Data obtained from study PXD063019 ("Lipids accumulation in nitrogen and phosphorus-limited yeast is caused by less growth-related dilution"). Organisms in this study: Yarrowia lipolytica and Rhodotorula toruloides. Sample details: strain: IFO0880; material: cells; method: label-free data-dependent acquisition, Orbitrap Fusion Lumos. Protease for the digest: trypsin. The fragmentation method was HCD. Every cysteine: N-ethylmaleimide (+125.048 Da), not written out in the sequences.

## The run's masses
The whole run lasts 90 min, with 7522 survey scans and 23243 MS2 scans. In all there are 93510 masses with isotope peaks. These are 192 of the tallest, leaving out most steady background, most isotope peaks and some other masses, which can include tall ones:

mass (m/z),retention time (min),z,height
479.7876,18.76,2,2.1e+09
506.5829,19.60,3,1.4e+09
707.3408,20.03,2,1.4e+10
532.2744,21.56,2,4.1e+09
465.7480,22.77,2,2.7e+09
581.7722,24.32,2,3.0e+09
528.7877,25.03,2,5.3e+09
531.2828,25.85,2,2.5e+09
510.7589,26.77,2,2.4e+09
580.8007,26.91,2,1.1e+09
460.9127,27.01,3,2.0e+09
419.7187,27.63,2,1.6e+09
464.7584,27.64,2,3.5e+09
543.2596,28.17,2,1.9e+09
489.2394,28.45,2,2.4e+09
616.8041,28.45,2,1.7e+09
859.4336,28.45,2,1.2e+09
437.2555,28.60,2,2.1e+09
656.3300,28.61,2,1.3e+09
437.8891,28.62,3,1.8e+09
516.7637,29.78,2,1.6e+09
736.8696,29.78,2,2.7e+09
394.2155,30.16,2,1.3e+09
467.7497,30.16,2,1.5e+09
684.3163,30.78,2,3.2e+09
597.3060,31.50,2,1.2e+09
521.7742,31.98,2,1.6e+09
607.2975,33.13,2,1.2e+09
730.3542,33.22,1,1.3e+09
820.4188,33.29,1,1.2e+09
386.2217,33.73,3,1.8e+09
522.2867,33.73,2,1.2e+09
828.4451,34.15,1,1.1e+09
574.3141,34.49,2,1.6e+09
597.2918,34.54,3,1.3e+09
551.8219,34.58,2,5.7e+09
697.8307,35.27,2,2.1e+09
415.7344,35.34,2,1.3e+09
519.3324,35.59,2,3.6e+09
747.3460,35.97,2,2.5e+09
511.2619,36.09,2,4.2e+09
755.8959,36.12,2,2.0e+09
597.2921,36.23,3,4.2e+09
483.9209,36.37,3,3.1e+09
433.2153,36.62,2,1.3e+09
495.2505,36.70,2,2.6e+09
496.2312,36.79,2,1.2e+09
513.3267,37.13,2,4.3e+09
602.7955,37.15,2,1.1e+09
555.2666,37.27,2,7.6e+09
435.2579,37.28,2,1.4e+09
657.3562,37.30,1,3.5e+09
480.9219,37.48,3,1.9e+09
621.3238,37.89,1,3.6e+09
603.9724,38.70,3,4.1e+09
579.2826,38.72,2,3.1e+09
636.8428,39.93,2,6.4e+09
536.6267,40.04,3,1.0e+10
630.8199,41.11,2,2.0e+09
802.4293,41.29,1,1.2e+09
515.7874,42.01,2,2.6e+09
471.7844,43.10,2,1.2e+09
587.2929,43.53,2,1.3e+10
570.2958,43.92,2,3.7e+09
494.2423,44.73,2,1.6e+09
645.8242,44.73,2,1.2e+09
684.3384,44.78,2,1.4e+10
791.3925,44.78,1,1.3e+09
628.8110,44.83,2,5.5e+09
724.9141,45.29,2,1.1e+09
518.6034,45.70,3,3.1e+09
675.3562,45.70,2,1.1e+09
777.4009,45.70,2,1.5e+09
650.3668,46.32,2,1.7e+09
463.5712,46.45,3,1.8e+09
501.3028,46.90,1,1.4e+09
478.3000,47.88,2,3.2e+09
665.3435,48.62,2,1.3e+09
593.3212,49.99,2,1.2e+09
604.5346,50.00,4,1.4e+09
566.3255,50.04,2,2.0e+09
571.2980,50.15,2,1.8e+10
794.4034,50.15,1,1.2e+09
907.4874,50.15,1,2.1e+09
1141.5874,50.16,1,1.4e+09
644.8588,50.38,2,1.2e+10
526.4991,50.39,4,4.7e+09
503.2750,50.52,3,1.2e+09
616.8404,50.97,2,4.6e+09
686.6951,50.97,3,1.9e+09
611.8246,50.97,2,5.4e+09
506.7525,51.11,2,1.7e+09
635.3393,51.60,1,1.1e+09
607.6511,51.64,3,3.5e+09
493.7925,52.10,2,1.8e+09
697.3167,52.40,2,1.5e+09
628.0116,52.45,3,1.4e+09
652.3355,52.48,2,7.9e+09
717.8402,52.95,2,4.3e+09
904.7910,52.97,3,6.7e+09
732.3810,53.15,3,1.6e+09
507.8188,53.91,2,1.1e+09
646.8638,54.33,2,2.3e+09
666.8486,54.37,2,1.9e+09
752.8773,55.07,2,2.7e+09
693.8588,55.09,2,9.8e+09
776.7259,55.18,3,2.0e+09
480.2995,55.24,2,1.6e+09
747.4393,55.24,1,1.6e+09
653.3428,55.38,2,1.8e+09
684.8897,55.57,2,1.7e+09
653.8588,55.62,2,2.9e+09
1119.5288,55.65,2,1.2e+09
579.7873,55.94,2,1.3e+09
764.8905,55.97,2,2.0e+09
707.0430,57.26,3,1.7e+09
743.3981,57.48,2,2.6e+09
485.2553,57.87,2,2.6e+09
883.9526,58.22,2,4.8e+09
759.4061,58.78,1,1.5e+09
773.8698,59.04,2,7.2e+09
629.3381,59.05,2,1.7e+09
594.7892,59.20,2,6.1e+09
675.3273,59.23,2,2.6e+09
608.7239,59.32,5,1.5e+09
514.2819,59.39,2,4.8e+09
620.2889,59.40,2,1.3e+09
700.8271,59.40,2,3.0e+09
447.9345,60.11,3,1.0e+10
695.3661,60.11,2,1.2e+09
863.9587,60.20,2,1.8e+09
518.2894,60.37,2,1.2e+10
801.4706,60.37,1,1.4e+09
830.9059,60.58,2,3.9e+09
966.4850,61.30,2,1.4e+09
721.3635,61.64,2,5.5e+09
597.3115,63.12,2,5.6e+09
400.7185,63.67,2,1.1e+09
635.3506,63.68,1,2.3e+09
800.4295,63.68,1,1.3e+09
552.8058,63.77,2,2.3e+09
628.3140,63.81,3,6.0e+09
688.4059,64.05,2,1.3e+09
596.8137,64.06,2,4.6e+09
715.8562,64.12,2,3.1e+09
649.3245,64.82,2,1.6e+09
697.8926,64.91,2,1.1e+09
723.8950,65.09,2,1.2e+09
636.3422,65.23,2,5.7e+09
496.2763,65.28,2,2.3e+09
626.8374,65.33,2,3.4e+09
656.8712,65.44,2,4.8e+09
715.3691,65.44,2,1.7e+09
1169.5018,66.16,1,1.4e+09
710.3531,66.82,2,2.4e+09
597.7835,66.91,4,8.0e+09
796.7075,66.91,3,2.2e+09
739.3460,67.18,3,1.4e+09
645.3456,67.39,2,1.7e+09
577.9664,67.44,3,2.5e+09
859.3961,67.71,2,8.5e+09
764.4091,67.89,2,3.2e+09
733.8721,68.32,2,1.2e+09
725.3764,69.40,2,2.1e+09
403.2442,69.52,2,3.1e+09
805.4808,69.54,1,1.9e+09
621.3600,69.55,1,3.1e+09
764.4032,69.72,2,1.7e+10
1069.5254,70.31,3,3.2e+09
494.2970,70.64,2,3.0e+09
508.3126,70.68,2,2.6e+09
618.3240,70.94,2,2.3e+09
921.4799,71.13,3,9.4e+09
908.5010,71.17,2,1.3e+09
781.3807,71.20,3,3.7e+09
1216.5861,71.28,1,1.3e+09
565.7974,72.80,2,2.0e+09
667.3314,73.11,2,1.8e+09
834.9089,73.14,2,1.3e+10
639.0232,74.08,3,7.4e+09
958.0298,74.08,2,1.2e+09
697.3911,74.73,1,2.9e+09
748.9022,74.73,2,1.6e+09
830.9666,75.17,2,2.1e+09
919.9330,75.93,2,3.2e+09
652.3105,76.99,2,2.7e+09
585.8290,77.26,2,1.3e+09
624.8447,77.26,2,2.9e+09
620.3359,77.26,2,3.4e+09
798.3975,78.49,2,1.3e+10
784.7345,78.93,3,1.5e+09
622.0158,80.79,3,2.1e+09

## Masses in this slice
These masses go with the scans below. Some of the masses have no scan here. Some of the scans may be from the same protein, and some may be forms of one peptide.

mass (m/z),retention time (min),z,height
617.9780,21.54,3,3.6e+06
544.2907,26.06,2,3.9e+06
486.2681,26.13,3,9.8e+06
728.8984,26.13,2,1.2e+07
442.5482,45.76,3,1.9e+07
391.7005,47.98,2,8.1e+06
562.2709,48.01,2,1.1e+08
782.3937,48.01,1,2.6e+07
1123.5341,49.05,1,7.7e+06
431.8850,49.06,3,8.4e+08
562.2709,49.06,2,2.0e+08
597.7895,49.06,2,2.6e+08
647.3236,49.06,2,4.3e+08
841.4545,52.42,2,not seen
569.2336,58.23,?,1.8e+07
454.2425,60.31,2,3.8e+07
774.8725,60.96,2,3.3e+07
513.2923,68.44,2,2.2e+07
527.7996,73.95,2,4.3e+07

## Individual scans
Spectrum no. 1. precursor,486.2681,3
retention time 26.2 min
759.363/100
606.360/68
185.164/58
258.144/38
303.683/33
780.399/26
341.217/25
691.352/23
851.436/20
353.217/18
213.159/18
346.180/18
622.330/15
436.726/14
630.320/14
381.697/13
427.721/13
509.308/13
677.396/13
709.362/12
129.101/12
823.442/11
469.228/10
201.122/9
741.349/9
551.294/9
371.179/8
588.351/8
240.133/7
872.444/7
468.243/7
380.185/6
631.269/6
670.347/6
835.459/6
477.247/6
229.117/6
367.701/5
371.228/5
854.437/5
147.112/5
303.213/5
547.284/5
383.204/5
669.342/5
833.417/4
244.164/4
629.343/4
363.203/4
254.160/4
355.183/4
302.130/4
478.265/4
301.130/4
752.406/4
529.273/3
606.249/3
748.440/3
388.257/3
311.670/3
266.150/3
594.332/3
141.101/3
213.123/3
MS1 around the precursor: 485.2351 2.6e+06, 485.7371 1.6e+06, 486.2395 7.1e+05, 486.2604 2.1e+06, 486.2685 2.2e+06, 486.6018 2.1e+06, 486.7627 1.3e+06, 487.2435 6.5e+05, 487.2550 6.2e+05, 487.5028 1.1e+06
Candidate peptides:
1) RPEPAASAAPPAPPK | 99%
From: BY PROTMAP: gi|342319739|gb|EGU11686.1| Proteophosphoglycan ppg4 [Rhodotorula glutinis ATCC 204091] (FGENESH: predicted gene_6.431, A0A0K3CFB6)
Annotation:
759.363/100 none
606.360/68 y(6)+
185.164/58 none
258.144/38 none
303.683/33 y(6)++
780.399/26 b(8)+
341.217/25 y(3)+
691.352/23 b(7)-H2O+
851.436/20 b(9)+
353.217/18 none
213.159/18 none
346.180/18 b(7)-H2O++
622.330/15 b(6)+
436.726/14 none
630.320/14 none
381.697/13 b(8)-H2O++
427.721/13 none
509.308/13 y(5)+
677.396/13 y(7)+
709.362/12 b(7)+
129.101/12 y(1)-H2O+
823.442/11 a(9)+
469.228/10 none
201.122/9 none
741.349/9 none
551.294/9 b(5)+
371.179/8 none
588.351/8 none
240.133/7 internal PAA
872.444/7 none
468.243/7 none
380.185/6 none
631.269/6 none
670.347/6 none
835.459/6 y(9)+
477.247/6 none
229.117/6 none
367.701/5 none
371.228/5 none
854.437/5 none
147.112/5 y(1)+
303.213/5 none
547.284/5 none
383.204/5 b(3)+
669.342/5 none
833.417/4 b(9)-H2O+
244.164/4 y(2)+
629.343/4 none
363.203/4 internal PPAP
254.160/4 b(2)+
355.183/4 b(7)++
302.130/4 none
478.265/4 none
301.130/4 none
752.406/4 a(8)+
529.273/3 none
606.249/3 none
748.440/3 y(8)+
388.257/3 none
311.670/3 b(6)++
266.150/3 internal APP
594.332/3 a(6)+
141.101/3 none
213.123/3 none

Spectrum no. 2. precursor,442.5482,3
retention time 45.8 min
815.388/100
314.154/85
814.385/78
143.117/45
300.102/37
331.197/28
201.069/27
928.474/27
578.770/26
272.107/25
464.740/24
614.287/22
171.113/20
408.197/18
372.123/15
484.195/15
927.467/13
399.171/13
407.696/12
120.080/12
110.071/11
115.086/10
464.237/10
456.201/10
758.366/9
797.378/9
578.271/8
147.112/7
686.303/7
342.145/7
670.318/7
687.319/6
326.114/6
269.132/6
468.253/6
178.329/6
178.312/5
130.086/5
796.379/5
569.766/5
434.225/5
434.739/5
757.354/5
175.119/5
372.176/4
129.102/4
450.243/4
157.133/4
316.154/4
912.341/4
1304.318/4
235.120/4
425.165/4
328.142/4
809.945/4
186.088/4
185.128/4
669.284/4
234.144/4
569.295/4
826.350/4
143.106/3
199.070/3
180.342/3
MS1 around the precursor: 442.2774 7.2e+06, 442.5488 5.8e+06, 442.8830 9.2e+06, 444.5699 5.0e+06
Candidate peptides:
1) VACIGAW(diox)HPSK | 90%
From: BY PROTMAP: gi|342319576|gb|EGU11523.1| 60S ribosomal protein L3 [Rhodotorula glutinis ATCC 204091] (FGENESH: predicted gene_6.36, A0A0K3CE84)
Annotation:
815.388/100 none
314.154/85 none
814.385/78 y(7)+
143.117/45 a(2)+
300.102/37 none
331.197/28 y(3)+
201.069/27 none
928.474/27 none
578.770/26 none
272.107/25 none
464.740/24 none
614.287/22 none
171.113/20 b(2)+
408.197/18 none
372.123/15 none
484.195/15 internal GAW(diox)H
927.467/13 y(8)+
399.171/13 b(3)+
407.696/12 y(7)++
120.080/12 none
110.071/11 H immonium
115.086/10 none
464.237/10 y(8)++
456.201/10 none
758.366/9 none
797.378/9 none
578.271/8 y(9)++
147.112/7 y(1)+
686.303/7 none
342.145/7 none
670.318/7 none
687.319/6 none
326.114/6 none
269.132/6 none
468.253/6 y(4)+
178.329/6 none
178.312/5 none
130.086/5 y(1)-NH3+
796.379/5 y(7)-H2O+
569.766/5 none
434.225/5 none
434.739/5 none
757.354/5 y(6)+
175.119/5 none
372.176/4 none
129.102/4 y(1)-H2O+
450.243/4 y(4)-H2O+
157.133/4 none
316.154/4 none
912.341/4 none
1304.318/4 none
235.120/4 none
425.165/4 none
328.142/4 none
809.945/4 none
186.088/4 none
185.128/4 none
669.284/4 none
234.144/4 y(2)+
569.295/4 none
826.350/4 none
143.106/3 none
199.070/3 none
180.342/3 none

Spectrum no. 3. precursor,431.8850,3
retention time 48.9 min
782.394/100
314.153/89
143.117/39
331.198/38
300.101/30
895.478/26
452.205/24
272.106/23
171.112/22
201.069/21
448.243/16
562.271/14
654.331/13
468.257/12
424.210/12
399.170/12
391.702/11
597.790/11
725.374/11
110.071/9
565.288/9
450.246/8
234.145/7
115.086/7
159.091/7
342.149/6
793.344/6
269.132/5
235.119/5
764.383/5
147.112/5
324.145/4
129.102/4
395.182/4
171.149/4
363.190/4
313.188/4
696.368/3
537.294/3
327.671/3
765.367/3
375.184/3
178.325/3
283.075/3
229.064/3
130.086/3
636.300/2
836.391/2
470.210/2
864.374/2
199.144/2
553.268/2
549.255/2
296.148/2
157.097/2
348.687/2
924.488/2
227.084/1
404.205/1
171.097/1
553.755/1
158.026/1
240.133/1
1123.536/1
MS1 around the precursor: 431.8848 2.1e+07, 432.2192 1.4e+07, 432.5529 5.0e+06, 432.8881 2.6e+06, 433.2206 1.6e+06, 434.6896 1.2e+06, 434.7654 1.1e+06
Compared with scan 2, this peptide measures about 31.99 Da lighter. The peaks in common include scan 2's b(2)+, b(3)+, y(1)+, y(2)+, y(3)+ and y(4)+. Moved by the same mass, divided by the ion's charge: scan 2's y(6)+ to 725.374, y(7)+ to 782.394, y(7)++ to 391.702, y(8)+ to 895.478, y(8)++ to 448.243.
Candidate peptides:
1) VACIGAWHPSK | 99%
From: BY PROTMAP: gi|342319576|gb|EGU11523.1| 60S ribosomal protein L3 [Rhodotorula glutinis ATCC 204091] (FGENESH: predicted gene_6.36, A0A0K3CE84)
Annotation:
782.394/100 y(7)+
314.153/89 internal CI-CO
143.117/39 a(2)+
331.198/38 y(3)+
300.101/30 internal AC
895.478/26 y(8)+
452.205/24 internal GAWH
272.106/23 internal AC-CO
171.112/22 b(2)+
201.069/21 none
448.243/16 y(8)++
562.271/14 y(9)++
654.331/13 y(5)+
468.257/12 y(4)+
424.210/12 none
399.170/12 b(3)+
391.702/11 y(7)++
597.790/11 y(10)++
725.374/11 y(6)+
110.071/9 H immonium
565.288/9 none
450.246/8 y(4)-H2O+
234.145/7 y(2)+
115.086/7 none
159.091/7 W immonium
342.149/6 internal CI
793.344/6 none
269.132/5 none
235.119/5 internal HP
764.383/5 y(7)-H2O+
147.112/5 y(1)+
324.145/4 internal WH
129.102/4 y(1)-H2O+
395.182/4 internal AWH
171.149/4 none
363.190/4 y(6)++
313.188/4 y(3)-H2O+
696.368/3 none
537.294/3 none
327.671/3 y(5)++
765.367/3 y(7)-NH3+
375.184/3 y(9)+++
178.325/3 none
283.075/3 none
229.064/3 none
130.086/3 y(1)-NH3+
636.300/2 none
836.391/2 none
470.210/2 internal ACIG
864.374/2 none
199.144/2 none
553.268/2 y(9)-H2O++
549.255/2 none
296.148/2 internal WH-CO
157.097/2 y(3)-H2O++
348.687/2 none
924.488/2 none
227.084/1 none
404.205/1 none
171.097/1 none
553.755/1 y(9)-NH3++
158.026/1 none
240.133/1 none
1123.536/1 y(9)+

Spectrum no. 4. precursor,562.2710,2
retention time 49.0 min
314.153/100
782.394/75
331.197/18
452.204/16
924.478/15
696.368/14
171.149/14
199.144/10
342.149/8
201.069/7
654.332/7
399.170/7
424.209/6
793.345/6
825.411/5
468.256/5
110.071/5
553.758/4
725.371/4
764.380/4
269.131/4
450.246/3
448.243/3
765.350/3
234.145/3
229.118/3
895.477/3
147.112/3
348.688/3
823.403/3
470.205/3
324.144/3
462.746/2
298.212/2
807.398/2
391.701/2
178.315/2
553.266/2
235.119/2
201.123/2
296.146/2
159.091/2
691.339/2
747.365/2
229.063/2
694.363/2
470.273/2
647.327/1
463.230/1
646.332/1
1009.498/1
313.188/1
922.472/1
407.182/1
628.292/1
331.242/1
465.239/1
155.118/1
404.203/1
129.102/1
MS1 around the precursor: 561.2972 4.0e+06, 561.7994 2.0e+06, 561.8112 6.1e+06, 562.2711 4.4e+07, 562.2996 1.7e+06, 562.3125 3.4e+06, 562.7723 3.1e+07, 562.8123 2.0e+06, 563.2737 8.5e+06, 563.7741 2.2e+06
Compared with scan 3, the neutral mass is about 170.11 Da lighter. The two peak together, so the shorter may have broken off the longer in the ion source. The peaks in common include scan 3's y(3)+, y(4)+, y(5)+, y(6)+, y(7)+, y(7)++, y(8)+ and y(8)++.
Candidate peptides:
1) CIGAWHPSK | 99%
From: BY PROTMAP: gi|342319576|gb|EGU11523.1| 60S ribosomal protein L3 [Rhodotorula glutinis ATCC 204091] (FGENESH: predicted gene_6.36, A0A0K3CE84)
Annotation:
314.153/100 a(2)+
782.394/75 y(7)+
331.197/18 y(3)+
452.204/16 internal GAWH
924.478/15 none
696.368/14 none
171.149/14 none
199.144/10 none
342.149/8 b(2)+
201.069/7 a(1)+
654.332/7 y(5)+
399.170/7 b(3)+
424.209/6 none
793.345/6 b(6)+
825.411/5 none
468.256/5 y(4)+
110.071/5 H immonium
553.758/4 precursor-NH3++
725.371/4 y(6)+
764.380/4 y(7)-H2O+
269.131/4 none
450.246/3 y(4)-H2O+
448.243/3 y(8)++
765.350/3 a(6)+
234.145/3 y(2)+
229.118/3 none
895.477/3 y(8)+
147.112/3 y(1)+
348.688/3 none
823.403/3 none
470.205/3 b(4)+
324.144/3 internal WH
462.746/2 none
298.212/2 none
807.398/2 none
391.701/2 y(7)++
178.315/2 none
553.266/2 precursor-H2O++
235.119/2 internal HP
201.123/2 none
296.146/2 none
159.091/2 W immonium
691.339/2 none
747.365/2 none
229.063/2 none
694.363/2 none
470.273/2 none
647.327/1 none
463.230/1 none
646.332/1 none
1009.498/1 none
313.188/1 y(3)-H2O+
922.472/1 none
407.182/1 none
628.292/1 none
331.242/1 none
465.239/1 none
155.118/1 none
404.203/1 none
129.102/1 y(1)-H2O+

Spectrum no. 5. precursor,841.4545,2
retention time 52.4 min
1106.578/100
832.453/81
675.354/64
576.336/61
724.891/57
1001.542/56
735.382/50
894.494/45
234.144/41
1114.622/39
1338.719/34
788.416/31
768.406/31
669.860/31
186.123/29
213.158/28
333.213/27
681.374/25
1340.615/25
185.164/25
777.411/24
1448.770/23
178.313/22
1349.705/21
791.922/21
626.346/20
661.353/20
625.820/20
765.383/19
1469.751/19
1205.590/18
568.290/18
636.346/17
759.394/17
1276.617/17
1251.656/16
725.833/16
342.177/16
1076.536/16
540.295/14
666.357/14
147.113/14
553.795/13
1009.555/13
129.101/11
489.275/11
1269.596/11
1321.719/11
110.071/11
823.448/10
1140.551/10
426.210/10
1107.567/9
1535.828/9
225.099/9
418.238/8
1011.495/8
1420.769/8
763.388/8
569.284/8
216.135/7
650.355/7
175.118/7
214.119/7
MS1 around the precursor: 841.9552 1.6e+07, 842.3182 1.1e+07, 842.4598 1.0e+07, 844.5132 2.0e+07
Candidate peptides: no confident match
Seems to contain ions of: NVQAEEM(ox)VEFASGVR/2 at m/z 841.40, with y(1)+ = 175.118, b(2)+ = 214.119, b(3)+ = 342.177, y(4)+ = 418.238, y(5)+ = 489.275, y(6)+ = 636.346, y(9)+ = 1011.495, y(12)+ = 1340.615

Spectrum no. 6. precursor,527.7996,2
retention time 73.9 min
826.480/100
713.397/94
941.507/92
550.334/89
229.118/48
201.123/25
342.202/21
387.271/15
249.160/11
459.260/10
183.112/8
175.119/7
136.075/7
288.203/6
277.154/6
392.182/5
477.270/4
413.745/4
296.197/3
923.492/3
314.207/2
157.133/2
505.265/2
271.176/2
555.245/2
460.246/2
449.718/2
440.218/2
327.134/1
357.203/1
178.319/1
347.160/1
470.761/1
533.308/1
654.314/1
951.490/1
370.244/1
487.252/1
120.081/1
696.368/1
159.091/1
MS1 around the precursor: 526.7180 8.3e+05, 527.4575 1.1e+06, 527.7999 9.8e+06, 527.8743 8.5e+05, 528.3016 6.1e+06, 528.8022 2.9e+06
Candidate peptides:
1) IDLYYVLR | 99%
From: rRNA-processing protein EFG1 (AAT19DRAFT_16781, A0A2T0A4B6)
Annotation:
826.480/100 y(6)+
713.397/94 y(5)+
941.507/92 y(7)+
550.334/89 y(4)+
229.118/48 b(2)+
201.123/25 a(2)+
342.202/21 b(3)+
387.271/15 y(3)+
249.160/11 internal LY-CO
459.260/10 none
183.112/8 none
175.119/7 y(1)+
136.075/7 Y immonium
288.203/6 y(2)+
277.154/6 internal LY
392.182/5 internal DLY
477.270/4 a(4)+
413.745/4 y(6)++
296.197/3 none
923.492/3 y(7)-H2O+
314.207/2 a(3)+
157.133/2 none
505.265/2 b(4)+
271.176/2 y(2)-NH3+
555.245/2 internal DLYY
460.246/2 none
449.718/2 none
440.218/2 internal LYY
327.134/1 internal YY
357.203/1 y(5)++
178.319/1 none
347.160/1 none
470.761/1 none
533.308/1 y(4)-NH3+
654.314/1 none
951.490/1 none
370.244/1 y(3)-NH3+
487.252/1 b(4)-H2O+
120.081/1 none
696.368/1 y(5)-NH3+
159.091/1 none

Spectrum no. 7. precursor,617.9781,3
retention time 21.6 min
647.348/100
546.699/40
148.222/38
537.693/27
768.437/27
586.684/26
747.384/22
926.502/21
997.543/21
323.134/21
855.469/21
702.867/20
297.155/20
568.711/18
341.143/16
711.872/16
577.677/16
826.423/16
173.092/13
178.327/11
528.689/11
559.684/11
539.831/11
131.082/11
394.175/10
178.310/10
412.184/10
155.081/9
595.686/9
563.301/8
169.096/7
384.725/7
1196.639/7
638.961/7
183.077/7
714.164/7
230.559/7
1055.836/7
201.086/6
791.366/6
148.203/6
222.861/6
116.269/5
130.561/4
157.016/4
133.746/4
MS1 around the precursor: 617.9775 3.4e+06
Candidate peptides:
1) EAGTAEPAQAASPARPAEK | 99%
From: rRNA-processing protein EFG1 (AAT19DRAFT_16781, A0A2T0A4B6)
Annotation:
647.348/100 y(13)++
546.699/40 none
148.222/38 none
537.693/27 none
768.437/27 y(7)+
586.684/26 none
747.384/22 y(15)++
926.502/21 y(9)+
997.543/21 y(10)+
323.134/21 none
855.469/21 y(8)+
702.867/20 y(14)-H2O++
297.155/20 internal PAQ
568.711/18 none
341.143/16 b(4)-H2O+
711.872/16 y(14)++
577.677/16 none
826.423/16 y(17)++
173.092/13 a(2)+
178.327/11 none
528.689/11 none
559.684/11 none
539.831/11 none
131.082/11 none
394.175/10 none
178.310/10 none
412.184/10 b(5)-H2O+
155.081/9 none
595.686/9 none
563.301/8 y(11)++
169.096/7 internal PA
384.725/7 y(7)++
1196.639/7 y(12)+
638.961/7 none
183.077/7 b(2)-H2O+
714.164/7 none
230.559/7 none
1055.836/7 none
201.086/6 b(2)+
791.366/6 none
148.203/6 none
222.861/6 none
116.269/5 none
130.561/4 none
157.016/4 none
133.746/4 none

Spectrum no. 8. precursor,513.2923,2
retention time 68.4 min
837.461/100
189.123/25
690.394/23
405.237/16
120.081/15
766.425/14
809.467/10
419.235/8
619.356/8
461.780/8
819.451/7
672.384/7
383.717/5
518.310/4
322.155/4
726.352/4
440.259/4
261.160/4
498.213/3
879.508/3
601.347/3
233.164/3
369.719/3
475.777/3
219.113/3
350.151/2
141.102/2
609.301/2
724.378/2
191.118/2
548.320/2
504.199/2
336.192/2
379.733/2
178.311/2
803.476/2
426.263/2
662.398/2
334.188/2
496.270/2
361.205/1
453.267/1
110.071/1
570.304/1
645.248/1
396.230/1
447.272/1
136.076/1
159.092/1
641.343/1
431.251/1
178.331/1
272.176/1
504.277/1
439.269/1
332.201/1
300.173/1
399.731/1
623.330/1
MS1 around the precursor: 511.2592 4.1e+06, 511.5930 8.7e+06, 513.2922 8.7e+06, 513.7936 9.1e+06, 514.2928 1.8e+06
Candidate peptides:
1) APVHLTAFLG | 99%
From: BY PROTMAP: gi|342319576|gb|EGU11523.1| 60S ribosomal protein L3 [Rhodotorula glutinis ATCC 204091] (FGENESH: predicted gene_6.36, A0A0K3CE84)
Annotation:
837.461/100 b(8)+
189.123/25 y(2)+
690.394/23 b(7)+
405.237/16 none
120.081/15 F immonium
766.425/14 none
809.467/10 a(8)+
419.235/8 b(8)++
619.356/8 b(6)+
461.780/8 none
819.451/7 b(8)-H2O+
672.384/7 b(7)-H2O+
383.717/5 none
518.310/4 b(5)+
322.155/4 none
726.352/4 none
440.259/4 none
261.160/4 internal FL
498.213/3 none
879.508/3 none
601.347/3 b(6)-H2O+
233.164/3 internal FL-CO
369.719/3 none
475.777/3 b(9)++
219.113/3 internal AF
350.151/2 none
141.102/2 a(2)+
609.301/2 none
724.378/2 none
191.118/2 internal AF-CO
548.320/2 internal PVHLT
504.199/2 none
336.192/2 y(3)+
379.733/2 none
178.311/2 none
803.476/2 none
426.263/2 none
662.398/2 a(7)+
334.188/2 internal PVH
496.270/2 none
361.205/1 none
453.267/1 none
110.071/1 H immonium
570.304/1 none
645.248/1 none
396.230/1 none
447.272/1 internal PVHL
136.076/1 none
159.092/1 none
641.343/1 none
431.251/1 none
178.331/1 none
272.176/1 none
504.277/1 none
439.269/1 none
332.201/1 none
300.173/1 none
399.731/1 none
623.330/1 none

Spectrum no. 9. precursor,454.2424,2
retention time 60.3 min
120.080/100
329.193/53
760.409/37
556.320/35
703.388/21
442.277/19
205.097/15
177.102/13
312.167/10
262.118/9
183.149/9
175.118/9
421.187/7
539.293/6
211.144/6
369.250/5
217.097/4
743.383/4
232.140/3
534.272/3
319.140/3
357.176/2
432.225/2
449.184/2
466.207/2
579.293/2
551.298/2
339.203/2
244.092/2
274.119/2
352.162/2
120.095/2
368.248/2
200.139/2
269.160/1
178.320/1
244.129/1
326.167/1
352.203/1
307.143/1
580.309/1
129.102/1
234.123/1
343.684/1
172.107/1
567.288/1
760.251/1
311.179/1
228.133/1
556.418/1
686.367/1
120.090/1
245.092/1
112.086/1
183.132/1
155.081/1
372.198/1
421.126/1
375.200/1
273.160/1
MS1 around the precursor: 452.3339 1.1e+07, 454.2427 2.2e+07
Candidate peptides:
1) FGFNLPGR | 99%
From: BY PROTMAP: gi|342319739|gb|EGU11686.1| Proteophosphoglycan ppg4 [Rhodotorula glutinis ATCC 204091] (FGENESH: predicted gene_6.431, A0A0K3CFB6)
Annotation:
120.080/100 F immonium
329.193/53 y(3)+
760.409/37 y(7)+
556.320/35 y(5)+
703.388/21 y(6)+
442.277/19 y(4)+
205.097/15 b(2)+
177.102/13 a(2)+
312.167/10 y(3)-NH3+
262.118/9 internal FN
183.149/9 internal LP-CO
175.118/9 y(1)+
421.187/7 none
539.293/6 y(5)-NH3+
211.144/6 internal LP
369.250/5 none
217.097/4 none
743.383/4 y(7)-NH3+
232.140/3 y(2)+
534.272/3 none
319.140/3 internal GFN
357.176/2 none
432.225/2 internal GFNL
449.184/2 b(4)-NH3+
466.207/2 b(4)+
579.293/2 b(5)+
551.298/2 a(5)+
339.203/2 none
244.092/2 none
274.119/2 none
352.162/2 b(3)+
120.095/2 none
368.248/2 none
200.139/2 internal NL-CO
269.160/1 none
178.320/1 none
244.129/1 none
326.167/1 none
352.203/1 none
307.143/1 none
580.309/1 none
129.102/1 none
234.123/1 internal FN-CO
343.684/1 y(6)-NH3++
172.107/1 none
567.288/1 none
760.251/1 none
311.179/1 none
228.133/1 internal NL
556.418/1 none
686.367/1 y(6)-NH3+
120.090/1 none
245.092/1 none
112.086/1 R-NH3 immonium
183.132/1 none
155.081/1 internal PG
372.198/1 y(7)-NH3++
421.126/1 none
375.200/1 internal FNL
273.160/1 none

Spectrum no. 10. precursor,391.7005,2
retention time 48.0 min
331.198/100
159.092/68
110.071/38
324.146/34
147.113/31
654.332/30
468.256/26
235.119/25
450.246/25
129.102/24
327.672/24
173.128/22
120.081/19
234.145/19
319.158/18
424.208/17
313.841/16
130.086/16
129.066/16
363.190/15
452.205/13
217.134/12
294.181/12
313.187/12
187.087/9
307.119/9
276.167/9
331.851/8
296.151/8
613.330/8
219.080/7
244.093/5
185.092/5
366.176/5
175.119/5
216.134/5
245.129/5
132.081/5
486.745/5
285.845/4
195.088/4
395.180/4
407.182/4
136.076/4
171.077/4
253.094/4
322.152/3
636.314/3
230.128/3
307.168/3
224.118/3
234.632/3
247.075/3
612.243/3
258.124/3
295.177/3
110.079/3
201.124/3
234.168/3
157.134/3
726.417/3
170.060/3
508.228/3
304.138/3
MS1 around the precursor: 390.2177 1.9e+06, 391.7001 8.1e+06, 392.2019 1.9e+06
Compared with scan 4, the neutral mass is about 341.14 Da lighter. The peaks in common include that scan's y(1)+, y(2)+, y(3)+, y(4)+ and y(5)+. Moved by the same mass: that scan's b(4)+ to 129.066 (b(2)+ here), b(6)+ to 452.205 (b(4)+ here).
Candidate peptides:
1) GAWHPSK | 99%
From: BY PROTMAP: gi|342319576|gb|EGU11523.1| 60S ribosomal protein L3 [Rhodotorula glutinis ATCC 204091] (FGENESH: predicted gene_6.36, A0A0K3CE84)
Annotation:
331.198/100 y(3)+
159.092/68 W immonium
110.071/38 H immonium
324.146/34 internal WH
147.113/31 y(1)+
654.332/30 y(5)+
468.256/26 y(4)+
235.119/25 internal HP
450.246/25 y(4)-H2O+
129.102/24 y(1)-H2O+
327.672/24 y(5)++
173.128/22 none
120.081/19 none
234.145/19 y(2)+
319.158/18 y(5)-NH3++
424.208/17 a(4)+
313.841/16 none
130.086/16 y(1)-NH3+
129.066/16 b(2)+
363.190/15 y(6)++
452.205/13 b(4)+
217.134/12 none
294.181/12 none
313.187/12 y(3)-H2O+
187.087/9 none
307.119/9 none
276.167/9 none
331.851/8 none
296.151/8 internal WH-CO
613.330/8 none
219.080/7 none
244.093/5 none
185.092/5 internal PS
366.176/5 none
175.119/5 none
216.134/5 y(2)-H2O+
245.129/5 none
132.081/5 none
486.745/5 none
285.845/4 none
195.088/4 none
395.180/4 internal AWH
407.182/4 none
136.076/4 none
171.077/4 none
253.094/4 none
322.152/3 internal HPS
636.314/3 none
230.128/3 internal AW-CO
307.168/3 none
224.118/3 none
234.632/3 y(4)++
247.075/3 none
612.243/3 none
258.124/3 internal AW
295.177/3 none
110.079/3 none
201.124/3 none
234.168/3 none
157.134/3 none
726.417/3 none
170.060/3 none
508.228/3 internal WHPS
304.138/3 internal HPS-H2O

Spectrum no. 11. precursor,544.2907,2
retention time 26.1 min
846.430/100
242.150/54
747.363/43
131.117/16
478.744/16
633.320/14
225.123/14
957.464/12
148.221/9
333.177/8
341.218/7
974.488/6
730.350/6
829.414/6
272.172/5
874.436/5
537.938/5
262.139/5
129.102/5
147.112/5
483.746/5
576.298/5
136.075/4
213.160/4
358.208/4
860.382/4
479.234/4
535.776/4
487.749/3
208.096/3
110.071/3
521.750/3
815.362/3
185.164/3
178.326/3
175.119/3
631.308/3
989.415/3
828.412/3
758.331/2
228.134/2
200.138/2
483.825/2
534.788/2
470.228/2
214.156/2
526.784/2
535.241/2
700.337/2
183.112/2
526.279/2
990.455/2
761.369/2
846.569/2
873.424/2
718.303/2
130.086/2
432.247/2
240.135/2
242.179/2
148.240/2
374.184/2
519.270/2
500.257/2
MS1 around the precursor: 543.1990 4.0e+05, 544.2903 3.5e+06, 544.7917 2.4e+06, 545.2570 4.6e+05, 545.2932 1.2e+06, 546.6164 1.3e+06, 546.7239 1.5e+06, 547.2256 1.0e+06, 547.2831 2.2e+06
Candidate peptides:
1) IQVNGGSVADK | 99%
From: BY PROTMAP: gi|342319576|gb|EGU11523.1| 60S ribosomal protein L3 [Rhodotorula glutinis ATCC 204091] (FGENESH: predicted gene_6.36, A0A0K3CE84)
Annotation:
846.430/100 y(9)+
242.150/54 b(2)+
747.363/43 y(8)+
131.117/16 none
478.744/16 y(10)-H2O++
633.320/14 y(7)+
225.123/14 b(2)-NH3+
957.464/12 y(10)-NH3+
148.221/9 none
333.177/8 y(3)+
341.218/7 b(3)+
974.488/6 y(10)+
730.350/6 none
829.414/6 none
272.172/5 none
874.436/5 none
537.938/5 none
262.139/5 y(2)+
129.102/5 y(1)-H2O+
147.112/5 y(1)+
483.746/5 none
576.298/5 y(6)+
136.075/4 none
213.160/4 none
358.208/4 none
860.382/4 none
479.234/4 y(10)-NH3++
535.776/4 precursor-NH3++
487.749/3 y(10)++
208.096/3 none
110.071/3 none
521.750/3 none
815.362/3 none
185.164/3 none
178.326/3 none
175.119/3 none
631.308/3 none
989.415/3 none
828.412/3 y(9)-H2O+
758.331/2 none
228.134/2 internal QV
200.138/2 internal QV-CO
483.825/2 none
534.788/2 none
470.228/2 none
214.156/2 a(2)+
526.784/2 none
535.241/2 none
700.337/2 none
183.112/2 none
526.279/2 none
990.455/2 none
761.369/2 none
846.569/2 none
873.424/2 none
718.303/2 none
130.086/2 y(1)-NH3+
432.247/2 y(4)+
240.135/2 none
242.179/2 none
148.240/2 none
374.184/2 y(8)++
519.270/2 none
500.257/2 none

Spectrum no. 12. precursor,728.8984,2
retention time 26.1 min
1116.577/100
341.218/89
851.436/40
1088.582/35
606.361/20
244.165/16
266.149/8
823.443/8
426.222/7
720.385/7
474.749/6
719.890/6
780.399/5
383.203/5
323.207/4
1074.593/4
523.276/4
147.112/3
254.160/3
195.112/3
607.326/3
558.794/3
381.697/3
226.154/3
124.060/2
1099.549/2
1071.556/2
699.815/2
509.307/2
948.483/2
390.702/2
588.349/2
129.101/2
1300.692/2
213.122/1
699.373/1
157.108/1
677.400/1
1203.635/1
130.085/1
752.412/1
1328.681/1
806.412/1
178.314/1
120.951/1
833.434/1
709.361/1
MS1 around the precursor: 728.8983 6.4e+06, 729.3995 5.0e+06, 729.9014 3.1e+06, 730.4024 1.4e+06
Same neutral mass as scan 1, at another charge and at about the same time. Recurring here: that scan's b(8)+, b(9)+, y(1)+, y(2)+, y(3)+, y(5)+, y(6)+ and y(7)+.
Candidate peptides:
1) RPEPAASAAPPAPPK | 99%
From: BY PROTMAP: gi|342319739|gb|EGU11686.1| Proteophosphoglycan ppg4 [Rhodotorula glutinis ATCC 204091] (FGENESH: predicted gene_6.431, A0A0K3CFB6)
Annotation:
1116.577/100 b(12)+
341.218/89 y(3)+
851.436/40 b(9)+
1088.582/35 a(12)+
606.361/20 y(6)+
244.165/16 y(2)+
266.149/8 internal APP
823.443/8 a(9)+
426.222/7 b(9)++
720.385/7 precursor-NH3++
474.749/6 b(10)++
719.890/6 precursor-H2O++
780.399/5 b(8)+
383.203/5 b(3)+
323.207/4 y(3)-H2O+
1074.593/4 y(12)+
523.276/4 b(11)++
147.112/3 y(1)+
254.160/3 b(2)+
195.112/3 internal PP
607.326/3 none
558.794/3 b(12)++
381.697/3 b(8)-H2O++
226.154/3 y(2)-H2O+
124.060/2 none
1099.549/2 b(12)-NH3+
1071.556/2 none
699.815/2 none
509.307/2 y(5)+
948.483/2 b(10)+
390.702/2 b(8)++
588.349/2 none
129.101/2 y(1)-H2O+
1300.692/2 y(14)+
213.122/1 none
699.373/1 none
157.108/1 none
677.400/1 y(7)+
1203.635/1 y(13)+
130.085/1 y(1)-NH3+
752.412/1 none
1328.681/1 none
806.412/1 none
178.314/1 none
120.951/1 none
833.434/1 none
709.361/1 b(7)+

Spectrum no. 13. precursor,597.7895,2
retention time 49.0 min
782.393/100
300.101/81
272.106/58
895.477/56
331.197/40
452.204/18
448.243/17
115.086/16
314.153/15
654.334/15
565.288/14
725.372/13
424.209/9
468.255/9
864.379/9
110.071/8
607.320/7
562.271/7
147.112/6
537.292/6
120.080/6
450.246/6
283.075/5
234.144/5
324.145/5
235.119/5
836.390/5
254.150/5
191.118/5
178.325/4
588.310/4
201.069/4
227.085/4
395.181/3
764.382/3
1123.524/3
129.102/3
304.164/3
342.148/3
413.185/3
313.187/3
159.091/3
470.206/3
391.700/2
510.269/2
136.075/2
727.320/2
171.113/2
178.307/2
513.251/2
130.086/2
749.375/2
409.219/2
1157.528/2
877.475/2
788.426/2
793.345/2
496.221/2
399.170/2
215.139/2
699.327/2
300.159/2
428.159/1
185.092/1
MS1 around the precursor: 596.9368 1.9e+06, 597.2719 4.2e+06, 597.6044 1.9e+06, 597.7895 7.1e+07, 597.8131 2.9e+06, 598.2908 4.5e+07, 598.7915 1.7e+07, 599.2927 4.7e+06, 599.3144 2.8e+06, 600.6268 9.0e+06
Against scan 4, this peptide measures about 71.04 Da heavier. The two peak together, so the shorter may have broken off the longer in the ion source. Recurring here: scan 4's y(3)+, y(4)+, y(5)+, y(6)+, y(7)+, y(7)++, y(8)+ and y(8)++. Shifted by that mass: scan 4's b(2)+ to 413.185 (b(3)+ here), b(3)+ to 470.206 (b(4)+ here), b(6)+ to 864.379 (b(7)+ here).
Candidate peptides:
1) ACIGAWHPSK | 99%
From: BY PROTMAP: gi|342319576|gb|EGU11523.1| 60S ribosomal protein L3 [Rhodotorula glutinis ATCC 204091] (FGENESH: predicted gene_6.36, A0A0K3CE84)
Annotation:
782.393/100 y(7)+
300.101/81 b(2)+
272.106/58 a(2)+
895.477/56 y(8)+
331.197/40 y(3)+
452.204/18 internal GAWH
448.243/17 y(8)++
115.086/16 none
314.153/15 internal CI-CO
654.334/15 y(5)+
565.288/14 none
725.372/13 y(6)+
424.209/9 none
468.255/9 y(4)+
864.379/9 b(7)+
110.071/8 H immonium
607.320/7 none
562.271/7 y(9)++
147.112/6 y(1)+
537.292/6 none
120.080/6 none
450.246/6 y(4)-H2O+
283.075/5 none
234.144/5 y(2)+
324.145/5 internal WH
235.119/5 internal HP
836.390/5 a(7)+
254.150/5 none
191.118/5 none
178.325/4 none
588.310/4 none
201.069/4 none
227.085/4 none
395.181/3 internal AWH
764.382/3 y(7)-H2O+
1123.524/3 y(9)+
129.102/3 y(1)-H2O+
304.164/3 none
342.148/3 internal CI
413.185/3 b(3)+
313.187/3 y(3)-H2O+
159.091/3 W immonium
470.206/3 b(4)+
391.700/2 y(7)++
510.269/2 none
136.075/2 none
727.320/2 b(6)+
171.113/2 internal IG
178.307/2 none
513.251/2 none
130.086/2 y(1)-NH3+
749.375/2 none
409.219/2 none
1157.528/2 none
877.475/2 y(8)-H2O+
788.426/2 none
793.345/2 none
496.221/2 none
399.170/2 internal CIG
215.139/2 none
699.327/2 a(6)+
300.159/2 none
428.159/1 none
185.092/1 internal PS

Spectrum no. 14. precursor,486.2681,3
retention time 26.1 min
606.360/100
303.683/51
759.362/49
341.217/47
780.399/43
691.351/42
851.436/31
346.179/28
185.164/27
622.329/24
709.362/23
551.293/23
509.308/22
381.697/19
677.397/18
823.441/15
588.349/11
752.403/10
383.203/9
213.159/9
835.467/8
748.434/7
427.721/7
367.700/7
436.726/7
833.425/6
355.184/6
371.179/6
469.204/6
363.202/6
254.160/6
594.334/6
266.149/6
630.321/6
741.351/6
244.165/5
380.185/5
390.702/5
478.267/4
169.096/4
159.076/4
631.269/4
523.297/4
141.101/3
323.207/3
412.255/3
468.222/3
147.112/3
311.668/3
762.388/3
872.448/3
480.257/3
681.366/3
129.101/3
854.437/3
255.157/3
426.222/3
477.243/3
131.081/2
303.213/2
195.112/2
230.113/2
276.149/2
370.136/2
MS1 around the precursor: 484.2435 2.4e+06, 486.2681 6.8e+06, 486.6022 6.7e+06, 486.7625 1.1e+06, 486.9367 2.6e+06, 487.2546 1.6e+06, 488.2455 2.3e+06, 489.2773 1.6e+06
The same precursor as scan 1 and at about the same time. Shared peaks include scan 1's y(2)+, y(3)+, y(5)+, y(6)+, y(6)++, y(7)+, y(8)+ and y(9)+.
Candidate peptides:
1) RPEPAASAAPPAPPK | 99%
From: BY PROTMAP: gi|342319739|gb|EGU11686.1| Proteophosphoglycan ppg4 [Rhodotorula glutinis ATCC 204091] (FGENESH: predicted gene_6.431, A0A0K3CFB6)
Annotation:
606.360/100 y(6)+
303.683/51 y(6)++
759.362/49 none
341.217/47 y(3)+
780.399/43 b(8)+
691.351/42 b(7)-H2O+
851.436/31 b(9)+
346.179/28 b(7)-H2O++
185.164/27 none
622.329/24 b(6)+
709.362/23 b(7)+
551.293/23 b(5)+
509.308/22 y(5)+
381.697/19 b(8)-H2O++
677.397/18 y(7)+
823.441/15 a(9)+
588.349/11 none
752.403/10 a(8)+
383.203/9 b(3)+
213.159/9 none
835.467/8 y(9)+
748.434/7 y(8)+
427.721/7 none
367.700/7 none
436.726/7 none
833.425/6 b(9)-H2O+
355.184/6 b(7)++
371.179/6 none
469.204/6 none
363.202/6 internal PPAP
254.160/6 b(2)+
594.334/6 a(6)+
266.149/6 internal APP
630.321/6 none
741.351/6 none
244.165/5 y(2)+
380.185/5 none
390.702/5 b(8)++
478.267/4 none
169.096/4 internal PA
159.076/4 internal AS
631.269/4 none
523.297/4 a(5)+
141.101/3 internal PA-CO
323.207/3 y(3)-H2O+
412.255/3 y(4)+
468.222/3 none
147.112/3 y(1)+
311.668/3 b(6)++
762.388/3 b(8)-H2O+
872.448/3 none
480.257/3 b(4)+
681.366/3 a(7)+
129.101/3 y(1)-H2O+
854.437/3 none
255.157/3 y(5)++
426.222/3 b(9)++
477.243/3 none
131.081/2 internal AS-CO
303.213/2 none
195.112/2 internal PP
230.113/2 internal AAS
276.149/2 b(5)++
370.136/2 none

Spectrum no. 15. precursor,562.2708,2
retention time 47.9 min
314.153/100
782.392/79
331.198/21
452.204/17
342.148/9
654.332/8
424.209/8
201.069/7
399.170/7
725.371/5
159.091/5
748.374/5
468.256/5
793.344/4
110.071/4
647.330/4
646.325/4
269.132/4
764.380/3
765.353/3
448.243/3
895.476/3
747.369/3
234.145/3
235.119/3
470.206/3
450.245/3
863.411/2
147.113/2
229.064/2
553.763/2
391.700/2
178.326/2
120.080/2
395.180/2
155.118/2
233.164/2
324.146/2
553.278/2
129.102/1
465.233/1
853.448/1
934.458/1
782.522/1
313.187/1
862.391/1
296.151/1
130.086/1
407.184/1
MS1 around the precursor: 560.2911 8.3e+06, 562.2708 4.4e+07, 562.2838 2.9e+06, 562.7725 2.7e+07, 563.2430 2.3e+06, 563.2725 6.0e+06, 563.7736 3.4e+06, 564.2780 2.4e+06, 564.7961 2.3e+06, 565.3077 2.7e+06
The same precursor as scan 4. Recurring here: scan 4's y(3)+, y(4)+, y(5)+, y(6)+, y(7)+, y(7)++, y(8)+ and y(8)++.
Candidate peptides:
1) CIGAWHPSK | 99%
From: BY PROTMAP: gi|342319576|gb|EGU11523.1| 60S ribosomal protein L3 [Rhodotorula glutinis ATCC 204091] (FGENESH: predicted gene_6.36, A0A0K3CE84)
Annotation:
314.153/100 a(2)+
782.392/79 y(7)+
331.198/21 y(3)+
452.204/17 internal GAWH
342.148/9 b(2)+
654.332/8 y(5)+
424.209/8 none
201.069/7 a(1)+
399.170/7 b(3)+
725.371/5 y(6)+
159.091/5 W immonium
748.374/5 none
468.256/5 y(4)+
793.344/4 b(6)+
110.071/4 H immonium
647.330/4 none
646.325/4 none
269.132/4 none
764.380/3 y(7)-H2O+
765.353/3 a(6)+
448.243/3 y(8)++
895.476/3 y(8)+
747.369/3 none
234.145/3 y(2)+
235.119/3 internal HP
470.206/3 b(4)+
450.245/3 y(4)-H2O+
863.411/2 none
147.113/2 y(1)+
229.064/2 none
553.763/2 precursor-NH3++
391.700/2 y(7)++
178.326/2 none
120.080/2 none
395.180/2 internal AWH
155.118/2 none
233.164/2 none
324.146/2 internal WH
553.278/2 none
129.102/1 y(1)-H2O+
465.233/1 none
853.448/1 none
934.458/1 none
782.522/1 none
313.187/1 y(3)-H2O+
862.391/1 none
296.151/1 internal WH-CO
130.086/1 y(1)-NH3+
407.184/1 none

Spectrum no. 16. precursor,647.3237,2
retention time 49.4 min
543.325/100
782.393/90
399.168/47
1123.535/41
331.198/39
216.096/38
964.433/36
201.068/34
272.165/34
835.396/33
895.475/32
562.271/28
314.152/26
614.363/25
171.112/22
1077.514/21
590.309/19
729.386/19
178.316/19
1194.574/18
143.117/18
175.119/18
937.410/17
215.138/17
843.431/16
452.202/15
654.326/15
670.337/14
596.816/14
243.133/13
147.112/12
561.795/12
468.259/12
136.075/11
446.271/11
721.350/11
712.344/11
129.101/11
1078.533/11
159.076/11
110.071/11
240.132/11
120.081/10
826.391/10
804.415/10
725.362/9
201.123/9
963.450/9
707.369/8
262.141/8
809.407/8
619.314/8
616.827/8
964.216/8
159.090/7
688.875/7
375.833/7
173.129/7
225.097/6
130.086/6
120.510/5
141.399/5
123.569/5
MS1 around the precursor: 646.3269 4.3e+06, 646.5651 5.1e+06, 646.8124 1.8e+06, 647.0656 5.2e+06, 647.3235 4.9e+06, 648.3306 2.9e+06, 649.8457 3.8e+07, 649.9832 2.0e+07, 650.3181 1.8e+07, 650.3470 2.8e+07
Same neutral mass as scan 3, in a different charge state and at about the same time. Shared peaks include that scan's y(3)+, y(4)+, y(5)+, y(6)+, y(7)+, y(8)+, y(9)+ and y(9)++.
Candidate peptides:
1) VACIGAWHPSK | 99%
From: BY PROTMAP: gi|342319576|gb|EGU11523.1| 60S ribosomal protein L3 [Rhodotorula glutinis ATCC 204091] (FGENESH: predicted gene_6.36, A0A0K3CE84)
Annotation:
543.325/100 none
782.393/90 y(7)+
399.168/47 b(3)+
1123.535/41 y(9)+
331.198/39 y(3)+
216.096/38 none
964.433/36 none
201.068/34 none
272.165/34 none
835.396/33 none
895.475/32 y(8)+
562.271/28 y(9)++
314.152/26 none
614.363/25 none
171.112/22 b(2)+
1077.514/21 none
590.309/19 none
729.386/19 none
178.316/19 none
1194.574/18 y(10)+
143.117/18 a(2)+
175.119/18 none
937.410/17 none
215.138/17 none
843.431/16 none
452.202/15 internal GAWH
654.326/15 y(5)+
670.337/14 none
596.816/14 none
243.133/13 none
147.112/12 y(1)+
561.795/12 none
468.259/12 y(4)+
136.075/11 none
446.271/11 none
721.350/11 none
712.344/11 none
129.101/11 y(1)-H2O+
1078.533/11 none
159.076/11 none
110.071/11 H immonium
240.132/11 none
120.081/10 none
826.391/10 b(7)+
804.415/10 none
725.362/9 y(6)+
201.123/9 none
963.450/9 b(8)+
707.369/8 y(6)-H2O+
262.141/8 none
809.407/8 none
619.314/8 none
616.827/8 none
964.216/8 none
159.090/7 W immonium
688.875/7 none
375.833/7 none
173.129/7 none
225.097/6 none
130.086/6 y(1)-NH3+
120.510/5 none
141.399/5 none
123.569/5 none

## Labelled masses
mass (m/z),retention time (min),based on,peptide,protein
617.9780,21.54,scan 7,EAGTAEPAQAASPARPAEK,rRNA-processing protein EFG1 (A0A2T0A4B6)
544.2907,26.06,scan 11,IQVNGGSVADK,BY PROTMAP: gi|342319576|gb|EGU11523.1| 60S ribosomal protein L3 [Rhodotorula glutinis ATCC 204091] (A0A0K3CE84)
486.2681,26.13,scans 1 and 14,RPEPAASAAPPAPPK,BY PROTMAP: gi|342319739|gb|EGU11686.1| Proteophosphoglycan ppg4 [Rhodotorula glutinis ATCC 204091] (A0A0K3CFB6)
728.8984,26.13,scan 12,RPEPAASAAPPAPPK,BY PROTMAP: gi|342319739|gb|EGU11686.1| Proteophosphoglycan ppg4 [Rhodotorula glutinis ATCC 204091] (A0A0K3CFB6)
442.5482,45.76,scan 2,VACIGAW(diox)HPSK,BY PROTMAP: gi|342319576|gb|EGU11523.1| 60S ribosomal protein L3 [Rhodotorula glutinis ATCC 204091] (A0A0K3CE84)
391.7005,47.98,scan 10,GAWHPSK,BY PROTMAP: gi|342319576|gb|EGU11523.1| 60S ribosomal protein L3 [Rhodotorula glutinis ATCC 204091] (A0A0K3CE84)
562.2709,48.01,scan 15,CIGAWHPSK,BY PROTMAP: gi|342319576|gb|EGU11523.1| 60S ribosomal protein L3 [Rhodotorula glutinis ATCC 204091] (A0A0K3CE84)
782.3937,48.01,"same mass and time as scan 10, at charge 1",GAWHPSK,BY PROTMAP: gi|342319576|gb|EGU11523.1| 60S ribosomal protein L3 [Rhodotorula glutinis ATCC 204091] (A0A0K3CE84)
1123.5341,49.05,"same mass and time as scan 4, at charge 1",CIGAWHPSK,BY PROTMAP: gi|342319576|gb|EGU11523.1| 60S ribosomal protein L3 [Rhodotorula glutinis ATCC 204091] (A0A0K3CE84)
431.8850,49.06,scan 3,VACIGAWHPSK,BY PROTMAP: gi|342319576|gb|EGU11523.1| 60S ribosomal protein L3 [Rhodotorula glutinis ATCC 204091] (A0A0K3CE84)
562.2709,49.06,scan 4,CIGAWHPSK,BY PROTMAP: gi|342319576|gb|EGU11523.1| 60S ribosomal protein L3 [Rhodotorula glutinis ATCC 204091] (A0A0K3CE84)
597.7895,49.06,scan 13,ACIGAWHPSK,BY PROTMAP: gi|342319576|gb|EGU11523.1| 60S ribosomal protein L3 [Rhodotorula glutinis ATCC 204091] (A0A0K3CE84)
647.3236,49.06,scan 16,VACIGAWHPSK,BY PROTMAP: gi|342319576|gb|EGU11523.1| 60S ribosomal protein L3 [Rhodotorula glutinis ATCC 204091] (A0A0K3CE84)
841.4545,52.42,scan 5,no label,-
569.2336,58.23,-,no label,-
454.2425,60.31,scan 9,FGFNLPGR,BY PROTMAP: gi|342319739|gb|EGU11686.1| Proteophosphoglycan ppg4 [Rhodotorula glutinis ATCC 204091] (A0A0K3CFB6)
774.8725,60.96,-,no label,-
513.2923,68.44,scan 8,APVHLTAFLG,BY PROTMAP: gi|342319576|gb|EGU11523.1| 60S ribosomal protein L3 [Rhodotorula glutinis ATCC 204091] (A0A0K3CE84)
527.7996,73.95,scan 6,IDLYYVLR,rRNA-processing protein EFG1 (A0A2T0A4B6)

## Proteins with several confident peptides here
- Scans 1, 9, 12 and 14: 2 peptides of BY PROTMAP: gi|342319739|gb|EGU11686.1| Proteophosphoglycan ppg4 [Rhodotorula glutinis ATCC 204091] (FGENESH: predicted gene_6.431, A0A0K3CFB6). These scans cover residues 319-326 and 443-457 of its 818 residues.
- Scans 2, 3, 4, 8, 10, 11, 13, 15 and 16: 6 peptides of BY PROTMAP: gi|342319576|gb|EGU11523.1| 60S ribosomal protein L3 [Rhodotorula glutinis ATCC 204091] (FGENESH: predicted gene_6.36, A0A0K3CE84). These scans cover residues 88-97, 232-242 and 300-310 of its 439 residues.
- Scans 6 and 7: 2 peptides of rRNA-processing protein EFG1 (AAT19DRAFT_16781, A0A2T0A4B6). These scans cover residues 154-161 and 306-324 of its 351 residues.